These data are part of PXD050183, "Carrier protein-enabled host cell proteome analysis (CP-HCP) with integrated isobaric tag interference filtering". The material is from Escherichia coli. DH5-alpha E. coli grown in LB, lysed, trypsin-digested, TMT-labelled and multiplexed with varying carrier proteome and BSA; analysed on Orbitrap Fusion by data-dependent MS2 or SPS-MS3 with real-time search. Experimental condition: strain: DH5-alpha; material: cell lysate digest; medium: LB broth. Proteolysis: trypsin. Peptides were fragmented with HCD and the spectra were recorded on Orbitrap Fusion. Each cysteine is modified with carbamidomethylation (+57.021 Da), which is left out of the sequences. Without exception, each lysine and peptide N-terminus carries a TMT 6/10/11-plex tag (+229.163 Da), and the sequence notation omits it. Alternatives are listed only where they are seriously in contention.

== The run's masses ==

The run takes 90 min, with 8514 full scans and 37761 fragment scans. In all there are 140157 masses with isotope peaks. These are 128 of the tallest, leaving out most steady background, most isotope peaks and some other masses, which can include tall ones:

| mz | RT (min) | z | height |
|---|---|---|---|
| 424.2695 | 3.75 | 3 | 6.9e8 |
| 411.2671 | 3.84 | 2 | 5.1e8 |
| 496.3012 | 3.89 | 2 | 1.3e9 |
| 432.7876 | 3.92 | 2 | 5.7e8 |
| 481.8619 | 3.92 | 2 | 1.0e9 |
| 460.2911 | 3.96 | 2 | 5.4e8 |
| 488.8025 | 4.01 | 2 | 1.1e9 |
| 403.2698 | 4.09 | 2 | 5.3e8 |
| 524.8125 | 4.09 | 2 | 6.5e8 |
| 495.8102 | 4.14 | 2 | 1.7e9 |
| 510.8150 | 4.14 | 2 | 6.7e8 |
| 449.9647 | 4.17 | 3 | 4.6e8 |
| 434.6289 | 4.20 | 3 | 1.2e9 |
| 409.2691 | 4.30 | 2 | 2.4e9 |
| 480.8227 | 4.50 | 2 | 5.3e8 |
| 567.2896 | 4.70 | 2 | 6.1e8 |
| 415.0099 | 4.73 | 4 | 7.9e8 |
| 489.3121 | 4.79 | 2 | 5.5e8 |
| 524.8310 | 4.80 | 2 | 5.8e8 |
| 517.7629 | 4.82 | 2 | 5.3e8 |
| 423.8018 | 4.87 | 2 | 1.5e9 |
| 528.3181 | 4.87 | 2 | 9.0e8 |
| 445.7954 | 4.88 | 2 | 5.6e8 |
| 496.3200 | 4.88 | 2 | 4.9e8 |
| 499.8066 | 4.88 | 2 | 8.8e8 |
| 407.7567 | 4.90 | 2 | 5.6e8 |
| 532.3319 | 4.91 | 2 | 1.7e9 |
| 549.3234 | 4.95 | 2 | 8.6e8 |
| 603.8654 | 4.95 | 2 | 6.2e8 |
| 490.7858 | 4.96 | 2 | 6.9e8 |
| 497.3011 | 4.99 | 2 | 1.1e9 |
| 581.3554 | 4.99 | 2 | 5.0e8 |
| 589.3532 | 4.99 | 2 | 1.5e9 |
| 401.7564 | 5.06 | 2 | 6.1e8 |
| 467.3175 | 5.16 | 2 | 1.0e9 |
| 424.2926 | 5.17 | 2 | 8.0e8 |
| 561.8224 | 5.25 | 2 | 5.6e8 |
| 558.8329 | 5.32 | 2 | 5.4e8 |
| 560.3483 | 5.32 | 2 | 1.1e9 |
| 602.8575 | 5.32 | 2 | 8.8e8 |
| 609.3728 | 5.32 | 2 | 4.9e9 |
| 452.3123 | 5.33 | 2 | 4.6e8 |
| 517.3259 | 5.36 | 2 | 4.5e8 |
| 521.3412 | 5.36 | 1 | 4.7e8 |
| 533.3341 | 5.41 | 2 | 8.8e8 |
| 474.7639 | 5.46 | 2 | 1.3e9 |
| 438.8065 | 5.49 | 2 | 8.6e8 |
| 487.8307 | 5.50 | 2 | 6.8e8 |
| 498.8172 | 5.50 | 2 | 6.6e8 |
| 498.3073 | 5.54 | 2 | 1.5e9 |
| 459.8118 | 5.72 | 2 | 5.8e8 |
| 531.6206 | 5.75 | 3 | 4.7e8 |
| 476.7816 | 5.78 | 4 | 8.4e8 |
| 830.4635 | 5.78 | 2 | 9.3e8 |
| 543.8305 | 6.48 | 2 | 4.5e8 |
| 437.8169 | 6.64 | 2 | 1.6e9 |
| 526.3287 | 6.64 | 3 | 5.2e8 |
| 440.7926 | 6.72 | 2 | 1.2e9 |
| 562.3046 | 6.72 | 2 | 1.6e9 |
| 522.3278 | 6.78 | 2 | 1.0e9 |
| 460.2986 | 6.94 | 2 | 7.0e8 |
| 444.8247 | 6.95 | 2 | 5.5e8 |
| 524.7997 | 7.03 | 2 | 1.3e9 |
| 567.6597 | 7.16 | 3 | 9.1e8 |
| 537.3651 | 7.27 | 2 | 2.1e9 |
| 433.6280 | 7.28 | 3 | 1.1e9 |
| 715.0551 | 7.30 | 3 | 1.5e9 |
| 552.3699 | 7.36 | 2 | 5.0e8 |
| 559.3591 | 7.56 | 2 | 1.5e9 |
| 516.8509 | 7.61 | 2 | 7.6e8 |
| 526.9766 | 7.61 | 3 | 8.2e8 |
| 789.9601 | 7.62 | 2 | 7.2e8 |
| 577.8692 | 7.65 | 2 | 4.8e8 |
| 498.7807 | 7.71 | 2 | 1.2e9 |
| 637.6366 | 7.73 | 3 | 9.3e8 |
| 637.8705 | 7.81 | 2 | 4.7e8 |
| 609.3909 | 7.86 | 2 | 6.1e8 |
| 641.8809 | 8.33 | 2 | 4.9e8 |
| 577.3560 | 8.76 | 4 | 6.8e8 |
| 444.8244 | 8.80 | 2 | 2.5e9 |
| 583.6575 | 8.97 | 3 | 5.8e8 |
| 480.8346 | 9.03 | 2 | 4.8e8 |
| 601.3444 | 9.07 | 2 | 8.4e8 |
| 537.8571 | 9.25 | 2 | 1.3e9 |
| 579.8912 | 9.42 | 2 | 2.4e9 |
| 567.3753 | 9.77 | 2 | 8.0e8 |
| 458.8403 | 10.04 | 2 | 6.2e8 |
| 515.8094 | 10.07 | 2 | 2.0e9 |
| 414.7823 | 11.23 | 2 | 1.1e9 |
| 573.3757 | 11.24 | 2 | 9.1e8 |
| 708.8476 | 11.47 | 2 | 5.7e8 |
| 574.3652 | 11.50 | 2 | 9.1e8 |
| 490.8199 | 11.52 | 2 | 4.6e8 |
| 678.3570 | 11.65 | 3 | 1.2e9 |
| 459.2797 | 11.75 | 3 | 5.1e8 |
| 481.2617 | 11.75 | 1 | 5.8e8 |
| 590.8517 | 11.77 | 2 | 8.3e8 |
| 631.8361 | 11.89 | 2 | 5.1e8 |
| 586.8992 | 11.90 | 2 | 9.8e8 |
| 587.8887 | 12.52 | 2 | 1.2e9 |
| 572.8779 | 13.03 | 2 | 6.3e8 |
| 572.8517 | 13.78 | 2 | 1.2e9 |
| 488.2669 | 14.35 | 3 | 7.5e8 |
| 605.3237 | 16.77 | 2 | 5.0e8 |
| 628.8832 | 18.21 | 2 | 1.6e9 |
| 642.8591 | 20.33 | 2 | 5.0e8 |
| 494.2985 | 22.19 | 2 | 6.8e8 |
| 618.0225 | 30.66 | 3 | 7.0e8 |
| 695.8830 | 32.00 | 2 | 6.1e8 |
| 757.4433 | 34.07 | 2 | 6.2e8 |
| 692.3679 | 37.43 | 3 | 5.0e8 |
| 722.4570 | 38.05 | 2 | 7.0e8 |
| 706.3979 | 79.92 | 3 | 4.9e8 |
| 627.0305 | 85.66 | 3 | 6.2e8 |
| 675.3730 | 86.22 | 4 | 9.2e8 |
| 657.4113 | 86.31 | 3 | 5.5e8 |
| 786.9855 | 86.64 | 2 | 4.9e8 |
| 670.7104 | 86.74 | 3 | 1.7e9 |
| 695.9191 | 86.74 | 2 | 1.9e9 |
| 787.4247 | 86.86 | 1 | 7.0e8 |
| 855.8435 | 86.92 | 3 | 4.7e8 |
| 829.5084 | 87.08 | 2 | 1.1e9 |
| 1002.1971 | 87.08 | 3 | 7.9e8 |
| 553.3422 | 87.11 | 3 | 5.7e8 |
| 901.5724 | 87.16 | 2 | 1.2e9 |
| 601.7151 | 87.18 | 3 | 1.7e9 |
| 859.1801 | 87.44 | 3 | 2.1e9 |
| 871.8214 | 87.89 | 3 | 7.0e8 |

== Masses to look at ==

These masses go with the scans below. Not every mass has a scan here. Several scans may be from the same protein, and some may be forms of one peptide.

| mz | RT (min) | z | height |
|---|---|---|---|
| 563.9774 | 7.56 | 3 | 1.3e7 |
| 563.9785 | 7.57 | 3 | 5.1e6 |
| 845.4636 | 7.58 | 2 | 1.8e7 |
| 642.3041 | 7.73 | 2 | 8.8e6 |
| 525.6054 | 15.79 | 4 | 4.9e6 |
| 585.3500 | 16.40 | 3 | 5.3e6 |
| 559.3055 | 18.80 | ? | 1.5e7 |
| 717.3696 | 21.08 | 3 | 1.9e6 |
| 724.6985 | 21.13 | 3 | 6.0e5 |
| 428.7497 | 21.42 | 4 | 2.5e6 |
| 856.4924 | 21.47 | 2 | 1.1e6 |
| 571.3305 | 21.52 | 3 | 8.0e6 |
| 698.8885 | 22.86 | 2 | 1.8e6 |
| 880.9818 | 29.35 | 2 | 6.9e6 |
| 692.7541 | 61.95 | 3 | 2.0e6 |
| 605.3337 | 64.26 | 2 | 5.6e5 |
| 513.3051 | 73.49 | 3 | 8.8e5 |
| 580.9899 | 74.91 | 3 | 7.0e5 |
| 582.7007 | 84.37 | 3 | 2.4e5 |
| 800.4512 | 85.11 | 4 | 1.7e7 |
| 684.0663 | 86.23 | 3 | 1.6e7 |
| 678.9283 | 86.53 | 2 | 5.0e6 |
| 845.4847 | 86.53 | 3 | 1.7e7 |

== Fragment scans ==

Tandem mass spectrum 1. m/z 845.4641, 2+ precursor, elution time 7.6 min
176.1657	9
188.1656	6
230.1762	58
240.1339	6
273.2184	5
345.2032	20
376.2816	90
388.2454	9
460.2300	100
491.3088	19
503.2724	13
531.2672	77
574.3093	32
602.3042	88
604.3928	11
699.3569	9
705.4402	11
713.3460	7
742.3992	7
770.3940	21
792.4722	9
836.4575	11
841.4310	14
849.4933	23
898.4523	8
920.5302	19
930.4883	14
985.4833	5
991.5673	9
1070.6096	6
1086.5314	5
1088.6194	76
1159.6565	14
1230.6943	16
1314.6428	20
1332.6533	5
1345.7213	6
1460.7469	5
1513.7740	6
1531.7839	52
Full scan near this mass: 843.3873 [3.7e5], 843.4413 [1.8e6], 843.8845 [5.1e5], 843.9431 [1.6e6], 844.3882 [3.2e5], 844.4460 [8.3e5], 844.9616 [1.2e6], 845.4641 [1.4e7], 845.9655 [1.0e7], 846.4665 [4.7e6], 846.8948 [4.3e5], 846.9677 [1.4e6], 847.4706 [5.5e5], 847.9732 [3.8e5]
Hits:
- DDAAPAAGSTLDK - 0.99
Source protein: Glutamate/aspartate import solute-binding protein (gltI, P37902)
Peak labels:
m/z 240.1339: internal AAP
m/z 345.2032: b_1
m/z 376.2816: y_1
m/z 460.2300: b_2
m/z 491.3088: y_2
m/z 503.2724: a_3
m/z 531.2672: b_3
m/z 574.3093: a_4
m/z 602.3042: b_4
m/z 604.3928: y_3
m/z 699.3569: b_5
m/z 705.4402: y_4
m/z 742.3992: a_6
m/z 770.3940: b_6
m/z 792.4722: y_5
m/z 836.4575: parent-H2O^2+
m/z 841.4310: b_7
m/z 849.4933: y_6
m/z 898.4523: b_8
m/z 920.5302: y_7
m/z 985.4833: b_9
m/z 991.5673: y_8
m/z 1070.6096: y_9-H2O
m/z 1086.5314: b_10
m/z 1088.6194: y_9
m/z 1159.6565: y_10
m/z 1230.6943: y_11
m/z 1314.6428: b_12
m/z 1345.7213: y_12

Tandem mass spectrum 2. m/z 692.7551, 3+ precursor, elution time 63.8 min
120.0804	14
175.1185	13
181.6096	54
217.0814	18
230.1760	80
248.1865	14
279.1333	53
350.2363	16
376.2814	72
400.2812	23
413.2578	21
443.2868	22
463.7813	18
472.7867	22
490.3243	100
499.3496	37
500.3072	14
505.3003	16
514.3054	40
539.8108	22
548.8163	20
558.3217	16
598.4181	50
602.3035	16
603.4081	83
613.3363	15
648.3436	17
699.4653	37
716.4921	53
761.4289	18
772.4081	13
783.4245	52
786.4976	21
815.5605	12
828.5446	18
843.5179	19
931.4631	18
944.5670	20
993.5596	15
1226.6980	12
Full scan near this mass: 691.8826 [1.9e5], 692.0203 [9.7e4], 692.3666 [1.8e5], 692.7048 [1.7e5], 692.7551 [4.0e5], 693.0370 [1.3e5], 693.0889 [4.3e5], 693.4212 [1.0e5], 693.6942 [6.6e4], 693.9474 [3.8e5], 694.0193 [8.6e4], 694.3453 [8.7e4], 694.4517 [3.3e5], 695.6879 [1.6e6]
Hits:
- AVVVTSGTTSEVLLNK - 0.99
Source protein: Glutamate/aspartate import solute-binding protein (gltI, P37902)
Peak labels:
m/z 350.2363: y_4-NH3^2+
m/z 376.2814: y_1
m/z 400.2812: b_2
m/z 490.3243: y_2
m/z 499.3496: b_3
m/z 598.4181: b_4
m/z 603.4081: y_3
m/z 699.4653: b_5
m/z 716.4921: y_4
m/z 786.4976: b_6
m/z 815.5605: y_5
m/z 843.5179: b_7
m/z 944.5670: b_8

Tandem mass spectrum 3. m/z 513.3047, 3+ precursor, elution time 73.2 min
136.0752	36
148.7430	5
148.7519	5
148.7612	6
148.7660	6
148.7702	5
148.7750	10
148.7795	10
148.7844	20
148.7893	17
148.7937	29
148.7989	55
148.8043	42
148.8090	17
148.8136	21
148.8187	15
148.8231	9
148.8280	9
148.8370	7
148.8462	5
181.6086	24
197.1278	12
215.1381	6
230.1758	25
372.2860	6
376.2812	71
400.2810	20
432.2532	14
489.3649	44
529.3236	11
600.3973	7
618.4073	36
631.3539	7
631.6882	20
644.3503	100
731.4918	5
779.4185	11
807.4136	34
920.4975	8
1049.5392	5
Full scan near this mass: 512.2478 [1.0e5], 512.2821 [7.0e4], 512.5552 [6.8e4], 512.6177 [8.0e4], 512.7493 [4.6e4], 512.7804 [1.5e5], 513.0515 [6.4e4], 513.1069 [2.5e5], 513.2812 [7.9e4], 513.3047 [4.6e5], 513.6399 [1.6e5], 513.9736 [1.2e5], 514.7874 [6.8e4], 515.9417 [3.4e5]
Hits:
- GIEDYLEIK - 0.99
Source protein: Succinate-semialdehyde dehydrogenase [NADP(+)] GabD (gabD, P25526)
Peak labels:
m/z 136.0752: immonium Y
m/z 372.2860: a_2
m/z 376.2812: y_1
m/z 400.2810: b_2
m/z 489.3649: y_2
m/z 529.3236: b_3
m/z 600.3973: y_3-H2O
m/z 618.4073: y_3
m/z 644.3503: b_4
m/z 731.4918: y_4
m/z 779.4185: a_5
m/z 807.4136: b_5
m/z 920.4975: b_6
m/z 1049.5392: b_7

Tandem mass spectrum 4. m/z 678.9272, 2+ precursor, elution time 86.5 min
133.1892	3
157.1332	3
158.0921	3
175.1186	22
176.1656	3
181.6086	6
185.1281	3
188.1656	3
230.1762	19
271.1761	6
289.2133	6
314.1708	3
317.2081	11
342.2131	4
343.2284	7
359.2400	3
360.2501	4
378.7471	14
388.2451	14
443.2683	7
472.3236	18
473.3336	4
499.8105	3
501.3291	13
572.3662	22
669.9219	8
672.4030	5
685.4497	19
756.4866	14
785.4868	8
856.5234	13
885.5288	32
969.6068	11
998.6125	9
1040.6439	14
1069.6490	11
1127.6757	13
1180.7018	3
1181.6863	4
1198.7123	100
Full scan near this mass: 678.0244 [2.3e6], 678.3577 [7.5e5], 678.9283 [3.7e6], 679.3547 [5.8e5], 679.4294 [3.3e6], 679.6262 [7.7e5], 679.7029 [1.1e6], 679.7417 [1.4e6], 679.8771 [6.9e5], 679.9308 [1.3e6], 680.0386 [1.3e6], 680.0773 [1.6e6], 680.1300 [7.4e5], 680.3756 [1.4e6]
Hits:
- SALALAELAIR - 0.99
Source protein: Succinate-semialdehyde dehydrogenase [NADP(+)] GabD (gabD, P25526)
Peak labels:
m/z 157.1332: internal AL-CO
m/z 158.0921: y_1-NH3
m/z 175.1186: y_1
m/z 185.1281: internal AL
m/z 271.1761: y_2-NH3
m/z 314.1708: internal LAE
m/z 317.2081: b_1
m/z 342.2131: y_3-NH3
m/z 359.2400: y_3
m/z 360.2501: a_2
m/z 388.2451: b_2
m/z 472.3236: y_4
m/z 473.3336: a_3
m/z 501.3291: b_3
m/z 572.3662: b_4
m/z 669.9219: parent-H2O^2+
m/z 672.4030: y_6
m/z 685.4497: b_5
m/z 756.4866: b_6
m/z 785.4868: y_7
m/z 856.5234: y_8
m/z 885.5288: b_7
m/z 969.6068: y_9
m/z 998.6125: b_8
m/z 1040.6439: y_10
m/z 1069.6490: b_9

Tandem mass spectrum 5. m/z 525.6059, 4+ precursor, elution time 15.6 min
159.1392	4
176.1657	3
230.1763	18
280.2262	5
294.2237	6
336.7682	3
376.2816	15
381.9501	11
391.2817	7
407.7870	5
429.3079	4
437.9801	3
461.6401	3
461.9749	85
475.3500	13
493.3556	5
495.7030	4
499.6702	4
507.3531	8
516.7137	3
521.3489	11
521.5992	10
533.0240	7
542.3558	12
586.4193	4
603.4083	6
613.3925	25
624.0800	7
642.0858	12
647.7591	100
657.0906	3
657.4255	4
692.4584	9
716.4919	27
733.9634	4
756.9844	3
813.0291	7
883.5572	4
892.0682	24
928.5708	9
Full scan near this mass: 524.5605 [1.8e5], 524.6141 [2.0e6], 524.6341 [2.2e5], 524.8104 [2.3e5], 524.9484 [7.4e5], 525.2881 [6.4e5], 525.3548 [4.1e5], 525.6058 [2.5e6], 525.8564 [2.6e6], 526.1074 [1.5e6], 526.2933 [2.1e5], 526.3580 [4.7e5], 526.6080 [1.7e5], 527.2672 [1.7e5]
Hits:
- KLNKPDLQVK - 0.99
Source protein: Glutamate/aspartate import solute-binding protein (gltI, P37902)
Peak labels:
m/z 294.2237: b_1^2+
m/z 376.2816: y_1
m/z 391.2817: b_4^3+
m/z 407.7870: b_3^2+
m/z 461.9749: b_6^3+
m/z 475.3500: y_2
m/z 499.6702: b_7^3+
m/z 521.3489: parent-NH3^4+
m/z 521.5992: parent-NH3^4+ 13C
m/z 542.3558: b_8^3+
m/z 586.4193: b_4^2+
m/z 603.4083: y_3
m/z 692.4584: b_6^2+
m/z 716.4919: y_4
m/z 756.9844: y_9^2+
m/z 813.0291: b_8^2+
m/z 928.5708: y_6

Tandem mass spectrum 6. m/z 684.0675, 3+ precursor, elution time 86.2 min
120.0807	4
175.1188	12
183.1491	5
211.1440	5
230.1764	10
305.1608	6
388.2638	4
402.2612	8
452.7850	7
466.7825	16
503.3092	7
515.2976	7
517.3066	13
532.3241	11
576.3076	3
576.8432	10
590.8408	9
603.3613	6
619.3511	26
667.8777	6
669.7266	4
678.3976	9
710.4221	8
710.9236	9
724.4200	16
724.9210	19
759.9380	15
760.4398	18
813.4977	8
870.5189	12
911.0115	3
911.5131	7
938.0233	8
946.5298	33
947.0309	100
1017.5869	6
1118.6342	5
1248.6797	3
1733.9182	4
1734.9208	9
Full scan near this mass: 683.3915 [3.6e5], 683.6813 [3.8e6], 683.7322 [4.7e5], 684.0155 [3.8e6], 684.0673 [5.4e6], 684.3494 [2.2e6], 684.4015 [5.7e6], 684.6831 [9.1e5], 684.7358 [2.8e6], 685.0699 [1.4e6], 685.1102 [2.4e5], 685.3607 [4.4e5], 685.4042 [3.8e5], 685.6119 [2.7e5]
Hits:
- SKEETFGPLAPLFR - 0.99
Source protein: Succinate-semialdehyde dehydrogenase [NADP(+)] GabD (gabD, P25526)
Peak labels:
m/z 120.0807: immonium F
m/z 175.1188: y_1
m/z 183.1491: internal PL-CO
m/z 211.1440: internal PL
m/z 305.1608: y_2-NH3
m/z 402.2612: b_3^2+
m/z 466.7825: b_4^2+
m/z 515.2976: y_4-NH3
m/z 517.3066: b_5^2+
m/z 532.3241: y_4
m/z 590.8408: b_6^2+
m/z 603.3613: y_5
m/z 619.3511: b_7^2+
m/z 667.8777: b_8^2+
m/z 678.3976: parent-NH3^3+
m/z 724.4200: b_9^2+
m/z 724.9210: b_9^2+ 13C
m/z 759.9380: b_10^2+
m/z 760.4398: b_10^2+ 13C
m/z 813.4977: y_7
m/z 870.5189: y_8
m/z 1017.5869: y_9
m/z 1118.6342: y_10

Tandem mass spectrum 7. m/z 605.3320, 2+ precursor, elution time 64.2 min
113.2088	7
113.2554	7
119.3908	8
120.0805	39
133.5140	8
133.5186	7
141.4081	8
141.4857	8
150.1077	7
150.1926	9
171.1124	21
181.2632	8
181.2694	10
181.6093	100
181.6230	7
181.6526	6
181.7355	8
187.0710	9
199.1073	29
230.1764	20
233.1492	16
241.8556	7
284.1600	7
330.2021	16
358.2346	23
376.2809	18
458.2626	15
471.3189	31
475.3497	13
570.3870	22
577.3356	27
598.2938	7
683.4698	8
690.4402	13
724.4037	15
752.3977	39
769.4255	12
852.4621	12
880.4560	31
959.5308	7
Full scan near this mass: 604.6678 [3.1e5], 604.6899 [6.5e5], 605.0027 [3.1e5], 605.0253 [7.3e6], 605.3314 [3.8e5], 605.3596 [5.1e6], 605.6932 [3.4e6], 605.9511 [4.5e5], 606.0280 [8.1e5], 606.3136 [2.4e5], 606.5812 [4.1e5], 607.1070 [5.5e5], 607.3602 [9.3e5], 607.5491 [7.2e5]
Hits:
- GGNFFQPTI - 0.90
Source protein: Succinate-semialdehyde dehydrogenase [NADP(+)] GabD (gabD, P25526)
Peak labels:
m/z 120.0805: immonium F
m/z 233.1492: y_2
m/z 330.2021: y_3
m/z 458.2626: b_3
m/z 724.4037: a_5
m/z 752.3977: b_5
m/z 852.4621: a_6
m/z 880.4560: b_6

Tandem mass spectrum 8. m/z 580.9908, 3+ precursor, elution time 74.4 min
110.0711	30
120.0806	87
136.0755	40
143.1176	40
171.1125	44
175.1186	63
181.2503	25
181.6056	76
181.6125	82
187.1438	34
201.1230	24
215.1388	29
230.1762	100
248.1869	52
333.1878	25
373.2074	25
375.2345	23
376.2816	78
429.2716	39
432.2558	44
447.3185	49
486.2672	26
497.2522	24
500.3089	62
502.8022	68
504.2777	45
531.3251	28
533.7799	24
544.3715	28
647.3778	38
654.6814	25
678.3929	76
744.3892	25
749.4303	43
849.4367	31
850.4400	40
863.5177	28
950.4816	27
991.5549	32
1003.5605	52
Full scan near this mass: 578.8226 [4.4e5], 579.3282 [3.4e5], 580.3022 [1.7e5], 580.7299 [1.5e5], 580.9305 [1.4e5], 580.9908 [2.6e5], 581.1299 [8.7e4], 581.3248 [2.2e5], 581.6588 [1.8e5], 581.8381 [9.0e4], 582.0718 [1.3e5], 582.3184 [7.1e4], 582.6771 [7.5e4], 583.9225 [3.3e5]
Hits:
- QAAFSDTIFVVGTR - 0.99
Source protein: Glutamate/aspartate import solute-binding protein (gltI, P37902)
Peak labels:
m/z 120.0806: immonium F
m/z 175.1186: y_1
m/z 333.1878: y_3
m/z 429.2716: b_2
m/z 432.2558: y_4
m/z 500.3089: b_3
m/z 504.2777: y_9^2+
m/z 531.3251: y_5
m/z 647.3778: b_4
m/z 678.3929: y_6
m/z 849.4367: b_6
m/z 950.4816: b_7

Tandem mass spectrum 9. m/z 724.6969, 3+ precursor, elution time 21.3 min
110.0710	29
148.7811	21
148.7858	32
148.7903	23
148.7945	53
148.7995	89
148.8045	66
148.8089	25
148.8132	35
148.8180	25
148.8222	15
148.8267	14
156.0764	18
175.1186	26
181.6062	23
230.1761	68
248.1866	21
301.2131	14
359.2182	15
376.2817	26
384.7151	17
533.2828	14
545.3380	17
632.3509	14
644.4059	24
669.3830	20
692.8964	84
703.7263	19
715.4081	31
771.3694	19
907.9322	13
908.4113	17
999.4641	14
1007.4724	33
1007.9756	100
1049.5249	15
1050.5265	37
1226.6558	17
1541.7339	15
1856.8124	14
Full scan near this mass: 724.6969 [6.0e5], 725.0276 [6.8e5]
Hits: none found

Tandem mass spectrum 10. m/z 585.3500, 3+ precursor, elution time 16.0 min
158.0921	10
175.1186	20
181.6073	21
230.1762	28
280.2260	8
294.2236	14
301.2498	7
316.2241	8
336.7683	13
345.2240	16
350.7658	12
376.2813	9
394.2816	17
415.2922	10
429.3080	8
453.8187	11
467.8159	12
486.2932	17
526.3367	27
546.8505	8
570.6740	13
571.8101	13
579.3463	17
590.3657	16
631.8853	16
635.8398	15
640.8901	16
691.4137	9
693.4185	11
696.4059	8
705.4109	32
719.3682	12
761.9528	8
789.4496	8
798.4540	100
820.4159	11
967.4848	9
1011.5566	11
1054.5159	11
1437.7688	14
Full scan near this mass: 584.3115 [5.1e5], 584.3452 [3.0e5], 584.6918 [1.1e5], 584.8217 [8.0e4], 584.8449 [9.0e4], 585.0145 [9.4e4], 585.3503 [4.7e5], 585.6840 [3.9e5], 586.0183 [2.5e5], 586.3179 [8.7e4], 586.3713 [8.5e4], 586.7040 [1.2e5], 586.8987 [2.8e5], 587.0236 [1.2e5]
Hits:
- KLSFTGSTEIGR - 0.99
Source protein: Succinate-semialdehyde dehydrogenase [NADP(+)] GabD (gabD, P25526)
Peak labels:
m/z 158.0921: y_1-NH3
m/z 175.1186: y_1
m/z 294.2236: b_1^2+
m/z 345.2240: y_3
m/z 350.7658: b_2^2+
m/z 394.2816: b_3^2+
m/z 467.8159: b_4^2+
m/z 546.8505: b_6^2+
m/z 579.3463: parent-H2O^3+
m/z 590.3657: b_7^2+
m/z 631.8853: b_8-H2O^2+
m/z 640.8901: b_8^2+
m/z 696.4059: b_9-H2O^2+
m/z 705.4109: b_9^2+
m/z 719.3682: y_7
m/z 761.9528: b_10^2+
m/z 820.4159: y_8
m/z 967.4848: y_9
m/z 1054.5159: y_10

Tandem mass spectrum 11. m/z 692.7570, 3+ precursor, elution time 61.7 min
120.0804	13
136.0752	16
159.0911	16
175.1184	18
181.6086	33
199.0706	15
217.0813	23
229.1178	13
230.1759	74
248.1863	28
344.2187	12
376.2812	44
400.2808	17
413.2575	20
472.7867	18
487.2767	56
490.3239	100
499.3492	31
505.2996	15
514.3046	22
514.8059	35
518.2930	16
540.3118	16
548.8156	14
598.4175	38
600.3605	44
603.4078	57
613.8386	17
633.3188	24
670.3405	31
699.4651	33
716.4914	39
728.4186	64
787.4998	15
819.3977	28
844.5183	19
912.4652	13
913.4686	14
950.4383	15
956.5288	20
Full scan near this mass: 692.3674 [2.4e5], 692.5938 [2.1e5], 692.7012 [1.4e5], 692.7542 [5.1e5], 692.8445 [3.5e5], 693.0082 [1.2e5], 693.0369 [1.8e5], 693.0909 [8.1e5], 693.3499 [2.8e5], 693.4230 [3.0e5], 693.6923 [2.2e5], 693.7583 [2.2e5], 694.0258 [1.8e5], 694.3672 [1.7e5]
Same precursor as scan 2, but 2 min earlier. Recurring here: scan 2's b_2, b_3, b_4, b_5, y_1, y_2, y_3 and y_4.
Hits:
- AVVVTSGTTSEVLLNK - 0.99
Source protein: Glutamate/aspartate import solute-binding protein (gltI, P37902)
Peak labels:
m/z 376.2812: y_1
m/z 400.2808: b_2
m/z 490.3239: y_2
m/z 499.3492: b_3
m/z 598.4175: b_4
m/z 603.4078: y_3
m/z 699.4651: b_5
m/z 716.4914: y_4

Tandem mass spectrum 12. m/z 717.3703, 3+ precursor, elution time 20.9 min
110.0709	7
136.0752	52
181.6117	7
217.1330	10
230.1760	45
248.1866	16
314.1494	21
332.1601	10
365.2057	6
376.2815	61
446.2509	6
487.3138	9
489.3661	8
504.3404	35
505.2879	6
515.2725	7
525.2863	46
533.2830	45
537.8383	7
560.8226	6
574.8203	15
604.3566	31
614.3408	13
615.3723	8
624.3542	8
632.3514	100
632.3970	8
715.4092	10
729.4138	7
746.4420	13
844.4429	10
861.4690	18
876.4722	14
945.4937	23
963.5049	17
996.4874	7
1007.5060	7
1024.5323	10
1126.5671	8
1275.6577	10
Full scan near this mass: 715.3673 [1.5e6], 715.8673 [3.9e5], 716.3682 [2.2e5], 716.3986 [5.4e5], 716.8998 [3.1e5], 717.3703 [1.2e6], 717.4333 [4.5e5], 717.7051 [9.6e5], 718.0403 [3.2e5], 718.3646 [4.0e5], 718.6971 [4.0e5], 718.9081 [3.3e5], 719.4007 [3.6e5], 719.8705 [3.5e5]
Hits:
- ESSVPFSYYDNQQK - 0.99
Source protein: Glutamate/aspartate import solute-binding protein (gltI, P37902)
Peak labels:
m/z 136.0752: immonium Y
m/z 332.1601: internal PFS
m/z 365.2057: y_4-NH3^2+
m/z 376.2815: y_1
m/z 446.2509: b_2
m/z 487.3138: y_2-NH3
m/z 504.3404: y_2
m/z 505.2879: a_3
m/z 515.2725: b_3-H2O
m/z 533.2830: b_3
m/z 604.3566: a_4
m/z 614.3408: b_4-H2O
m/z 615.3723: y_3-NH3
m/z 632.3514: b_4
m/z 632.3970: y_3
m/z 729.4138: y_4-NH3
m/z 746.4420: y_4
m/z 844.4429: y_5-NH3
m/z 861.4690: y_5
m/z 876.4722: b_6
m/z 945.4937: b_7-H2O
m/z 963.5049: b_7
m/z 1007.5060: y_6-NH3
m/z 1024.5323: y_6
m/z 1126.5671: b_8

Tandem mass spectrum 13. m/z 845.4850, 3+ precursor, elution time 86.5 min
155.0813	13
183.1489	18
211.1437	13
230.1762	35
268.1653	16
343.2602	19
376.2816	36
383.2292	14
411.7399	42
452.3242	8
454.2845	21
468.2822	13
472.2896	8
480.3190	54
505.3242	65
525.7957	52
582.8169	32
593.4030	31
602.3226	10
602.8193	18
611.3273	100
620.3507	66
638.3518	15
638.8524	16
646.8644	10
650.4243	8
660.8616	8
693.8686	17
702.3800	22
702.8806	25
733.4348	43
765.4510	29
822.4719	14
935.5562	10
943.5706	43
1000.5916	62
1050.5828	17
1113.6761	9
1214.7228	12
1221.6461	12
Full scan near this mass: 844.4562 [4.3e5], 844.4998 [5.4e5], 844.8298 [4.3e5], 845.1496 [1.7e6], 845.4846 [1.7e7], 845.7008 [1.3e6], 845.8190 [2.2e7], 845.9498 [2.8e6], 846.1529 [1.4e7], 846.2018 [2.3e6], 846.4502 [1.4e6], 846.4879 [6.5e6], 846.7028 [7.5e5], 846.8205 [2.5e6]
Hits:
- LHIGDGLDNGVTIGPLIDEK - 0.99
Source protein: Succinate-semialdehyde dehydrogenase [NADP(+)] GabD (gabD, P25526)
Peak labels:
m/z 155.0813: internal GP
m/z 183.1489: internal PL-CO
m/z 211.1437: internal PL
m/z 268.1653: internal IGP
m/z 343.2602: b_1
m/z 376.2816: y_1
m/z 383.2292: b_5^2+
m/z 411.7399: b_6^2+
m/z 452.3242: a_2
m/z 468.2822: b_7^2+
m/z 472.2896: y_6^2+
m/z 480.3190: b_2
m/z 505.3242: y_2
m/z 525.7957: b_8^2+
m/z 582.8169: b_9^2+
m/z 593.4030: b_3
m/z 602.3226: b_10-H2O^2+
m/z 602.8193: b_10-NH3^2+
m/z 611.3273: b_10^2+
m/z 620.3507: y_3
m/z 650.4243: b_4
m/z 660.8616: b_11^2+
m/z 702.3800: b_12-H2O^2+
m/z 702.8806: b_12-NH3^2+
m/z 733.4348: y_4
m/z 765.4510: b_5
m/z 822.4719: b_6
m/z 935.5562: b_7
m/z 943.5706: y_6
m/z 1000.5916: y_7
m/z 1050.5828: b_8
m/z 1113.6761: y_8
m/z 1214.7228: y_9
m/z 1221.6461: b_10

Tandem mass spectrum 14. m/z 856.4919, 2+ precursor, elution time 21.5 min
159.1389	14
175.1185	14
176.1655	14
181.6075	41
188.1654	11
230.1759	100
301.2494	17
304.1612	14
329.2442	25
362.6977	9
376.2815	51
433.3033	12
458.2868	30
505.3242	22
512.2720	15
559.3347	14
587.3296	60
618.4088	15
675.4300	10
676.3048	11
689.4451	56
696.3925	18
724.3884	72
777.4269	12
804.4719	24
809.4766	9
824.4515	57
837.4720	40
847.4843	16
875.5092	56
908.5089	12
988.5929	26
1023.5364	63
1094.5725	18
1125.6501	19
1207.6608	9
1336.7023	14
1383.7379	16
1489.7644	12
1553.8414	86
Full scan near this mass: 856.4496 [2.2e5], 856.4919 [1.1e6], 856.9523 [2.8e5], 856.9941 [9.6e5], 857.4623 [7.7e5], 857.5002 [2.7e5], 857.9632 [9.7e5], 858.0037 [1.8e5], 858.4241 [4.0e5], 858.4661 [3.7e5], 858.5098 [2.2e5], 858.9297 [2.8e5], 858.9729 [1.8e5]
Hits:
- VEEHIADALEK - 0.99
Source protein: Succinate-semialdehyde dehydrogenase [NADP(+)] GabD (gabD, P25526)
Peak labels:
m/z 301.2494: a_1
m/z 329.2442: b_1
m/z 376.2815: y_1
m/z 458.2868: b_2
m/z 505.3242: y_2
m/z 512.2720: b_7^2+
m/z 559.3347: a_3
m/z 587.3296: b_3
m/z 618.4088: y_3
m/z 689.4451: y_4
m/z 696.3925: a_4
m/z 724.3884: b_4
m/z 804.4719: y_5
m/z 809.4766: a_5
m/z 837.4720: b_5
m/z 847.4843: parent-H2O^2+
m/z 875.5092: y_6
m/z 908.5089: b_6
m/z 988.5929: y_7
m/z 1023.5364: b_7
m/z 1094.5725: b_8
m/z 1125.6501: y_8
m/z 1207.6608: b_9
m/z 1336.7023: b_10
m/z 1383.7379: y_10

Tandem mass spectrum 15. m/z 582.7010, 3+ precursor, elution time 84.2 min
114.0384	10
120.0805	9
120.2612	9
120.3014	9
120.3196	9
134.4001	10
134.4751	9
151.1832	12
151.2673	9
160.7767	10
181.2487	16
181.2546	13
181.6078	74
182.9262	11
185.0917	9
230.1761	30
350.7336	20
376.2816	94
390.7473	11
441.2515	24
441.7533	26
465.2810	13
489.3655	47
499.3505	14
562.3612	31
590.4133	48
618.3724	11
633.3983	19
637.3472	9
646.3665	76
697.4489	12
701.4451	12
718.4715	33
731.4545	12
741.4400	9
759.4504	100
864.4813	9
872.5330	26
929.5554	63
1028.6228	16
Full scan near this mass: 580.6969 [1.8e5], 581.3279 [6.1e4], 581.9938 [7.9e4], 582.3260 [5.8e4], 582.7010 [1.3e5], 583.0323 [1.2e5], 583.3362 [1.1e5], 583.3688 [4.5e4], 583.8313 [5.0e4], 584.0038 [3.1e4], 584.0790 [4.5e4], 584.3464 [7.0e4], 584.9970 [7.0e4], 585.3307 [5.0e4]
Hits:
- LSSEIIGVQTLK - 0.99
Source protein: Alanine racemase, catabolic (dadX, Q8X4I9)
Peak labels:
m/z 350.7336: y_4-H2O^2+
m/z 376.2816: y_1
m/z 489.3655: y_2
m/z 590.4133: y_3
m/z 618.3724: a_4
m/z 646.3665: b_4
m/z 701.4451: y_4-NH3
m/z 718.4715: y_4
m/z 731.4545: a_5
m/z 741.4400: b_5-H2O
m/z 759.4504: b_5
m/z 872.5330: b_6
m/z 929.5554: b_7
m/z 1028.6228: b_8

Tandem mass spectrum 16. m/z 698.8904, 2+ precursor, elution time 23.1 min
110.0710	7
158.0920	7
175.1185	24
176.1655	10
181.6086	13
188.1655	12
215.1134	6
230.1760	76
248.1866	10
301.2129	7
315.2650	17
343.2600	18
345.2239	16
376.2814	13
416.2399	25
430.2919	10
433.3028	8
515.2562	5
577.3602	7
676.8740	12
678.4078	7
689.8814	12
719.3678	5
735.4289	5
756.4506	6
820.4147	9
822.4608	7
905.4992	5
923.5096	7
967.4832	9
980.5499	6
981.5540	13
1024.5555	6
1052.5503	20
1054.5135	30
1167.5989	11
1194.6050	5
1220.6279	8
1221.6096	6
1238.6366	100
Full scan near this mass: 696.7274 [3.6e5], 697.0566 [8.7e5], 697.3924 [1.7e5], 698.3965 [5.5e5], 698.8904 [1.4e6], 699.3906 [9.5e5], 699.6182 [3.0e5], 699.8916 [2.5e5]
Relative to scan 10, the neutral mass is about 357.26 Da lighter. Recurring here: that scan's y_1, y_3, y_7, y_8, y_9 and y_10.
Hits:
- LSFTGSTEIGR - 0.99
Source protein: Succinate-semialdehyde dehydrogenase [NADP(+)] GabD (gabD, P25526)
Peak labels:
m/z 158.0920: y_1-NH3
m/z 175.1185: y_1
m/z 215.1134: y_2-NH3
m/z 315.2650: a_1
m/z 343.2600: b_1
m/z 345.2239: y_3
m/z 430.2919: b_2
m/z 577.3602: b_3
m/z 678.4078: b_4
m/z 689.8814: parent-H2O^2+
m/z 719.3678: y_7
m/z 735.4289: b_5
m/z 820.4147: y_8
m/z 822.4608: b_6
m/z 905.4992: b_7-H2O
m/z 923.5096: b_7
m/z 967.4832: y_9
m/z 1024.5555: a_8
m/z 1052.5503: b_8
m/z 1054.5135: y_10

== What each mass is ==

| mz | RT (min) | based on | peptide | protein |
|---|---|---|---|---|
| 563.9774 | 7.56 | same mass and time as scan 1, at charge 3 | DDAAPAAGSTLDK | gltI |
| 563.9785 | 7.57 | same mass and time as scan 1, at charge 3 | DDAAPAAGSTLDK | gltI |
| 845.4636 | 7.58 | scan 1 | DDAAPAAGSTLDK | gltI |
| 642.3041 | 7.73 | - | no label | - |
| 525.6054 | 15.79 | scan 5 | KLNKPDLQVK | gltI |
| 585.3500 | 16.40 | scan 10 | KLSFTGSTEIGR | gabD |
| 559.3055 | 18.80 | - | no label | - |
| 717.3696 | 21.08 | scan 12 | ESSVPFSYYDNQQK | gltI |
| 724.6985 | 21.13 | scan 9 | no label | - |
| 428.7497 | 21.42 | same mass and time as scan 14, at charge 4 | VEEHIADALEK | gabD |
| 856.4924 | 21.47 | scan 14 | VEEHIADALEK | gabD |
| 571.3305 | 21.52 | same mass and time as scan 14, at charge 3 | VEEHIADALEK | gabD |
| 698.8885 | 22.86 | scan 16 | LSFTGSTEIGR | gabD |
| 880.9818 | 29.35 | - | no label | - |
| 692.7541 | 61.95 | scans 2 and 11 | AVVVTSGTTSEVLLNK | gltI |
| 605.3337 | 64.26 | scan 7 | GGNFFQPTI | gabD |
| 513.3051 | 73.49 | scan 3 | GIEDYLEIK | gabD |
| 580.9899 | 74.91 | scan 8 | QAAFSDTIFVVGTR | gltI |
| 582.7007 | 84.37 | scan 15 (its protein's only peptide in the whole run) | LSSEIIGVQTLK | dadX (rests on one peptide) |
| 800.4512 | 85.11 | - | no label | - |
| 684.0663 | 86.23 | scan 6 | SKEETFGPLAPLFR | gabD |
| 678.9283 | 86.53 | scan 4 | SALALAELAIR | gabD |
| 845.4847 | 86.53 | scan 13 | LHIGDGLDNGVTIGPLIDEK | gabD |

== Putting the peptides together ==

- Scans 1, 2, 5, 8, 11 and 12: 5 peptides of Glutamate/aspartate import solute-binding protein (gltI, P37902). These scans cover residues 23-35, 48-61, 80-89, 123-136 and 155-170 of its 302 residues.
- Scans 3, 4, 6, 7, 10, 13, 14 and 16: 8 peptides of Succinate-semialdehyde dehydrogenase [NADP(+)] GabD (gabD, P25526). These scans cover residues 188-198, 228-239, 316-335, 340-350, 364-372, 383-396 and 468-476 of its 482 residues.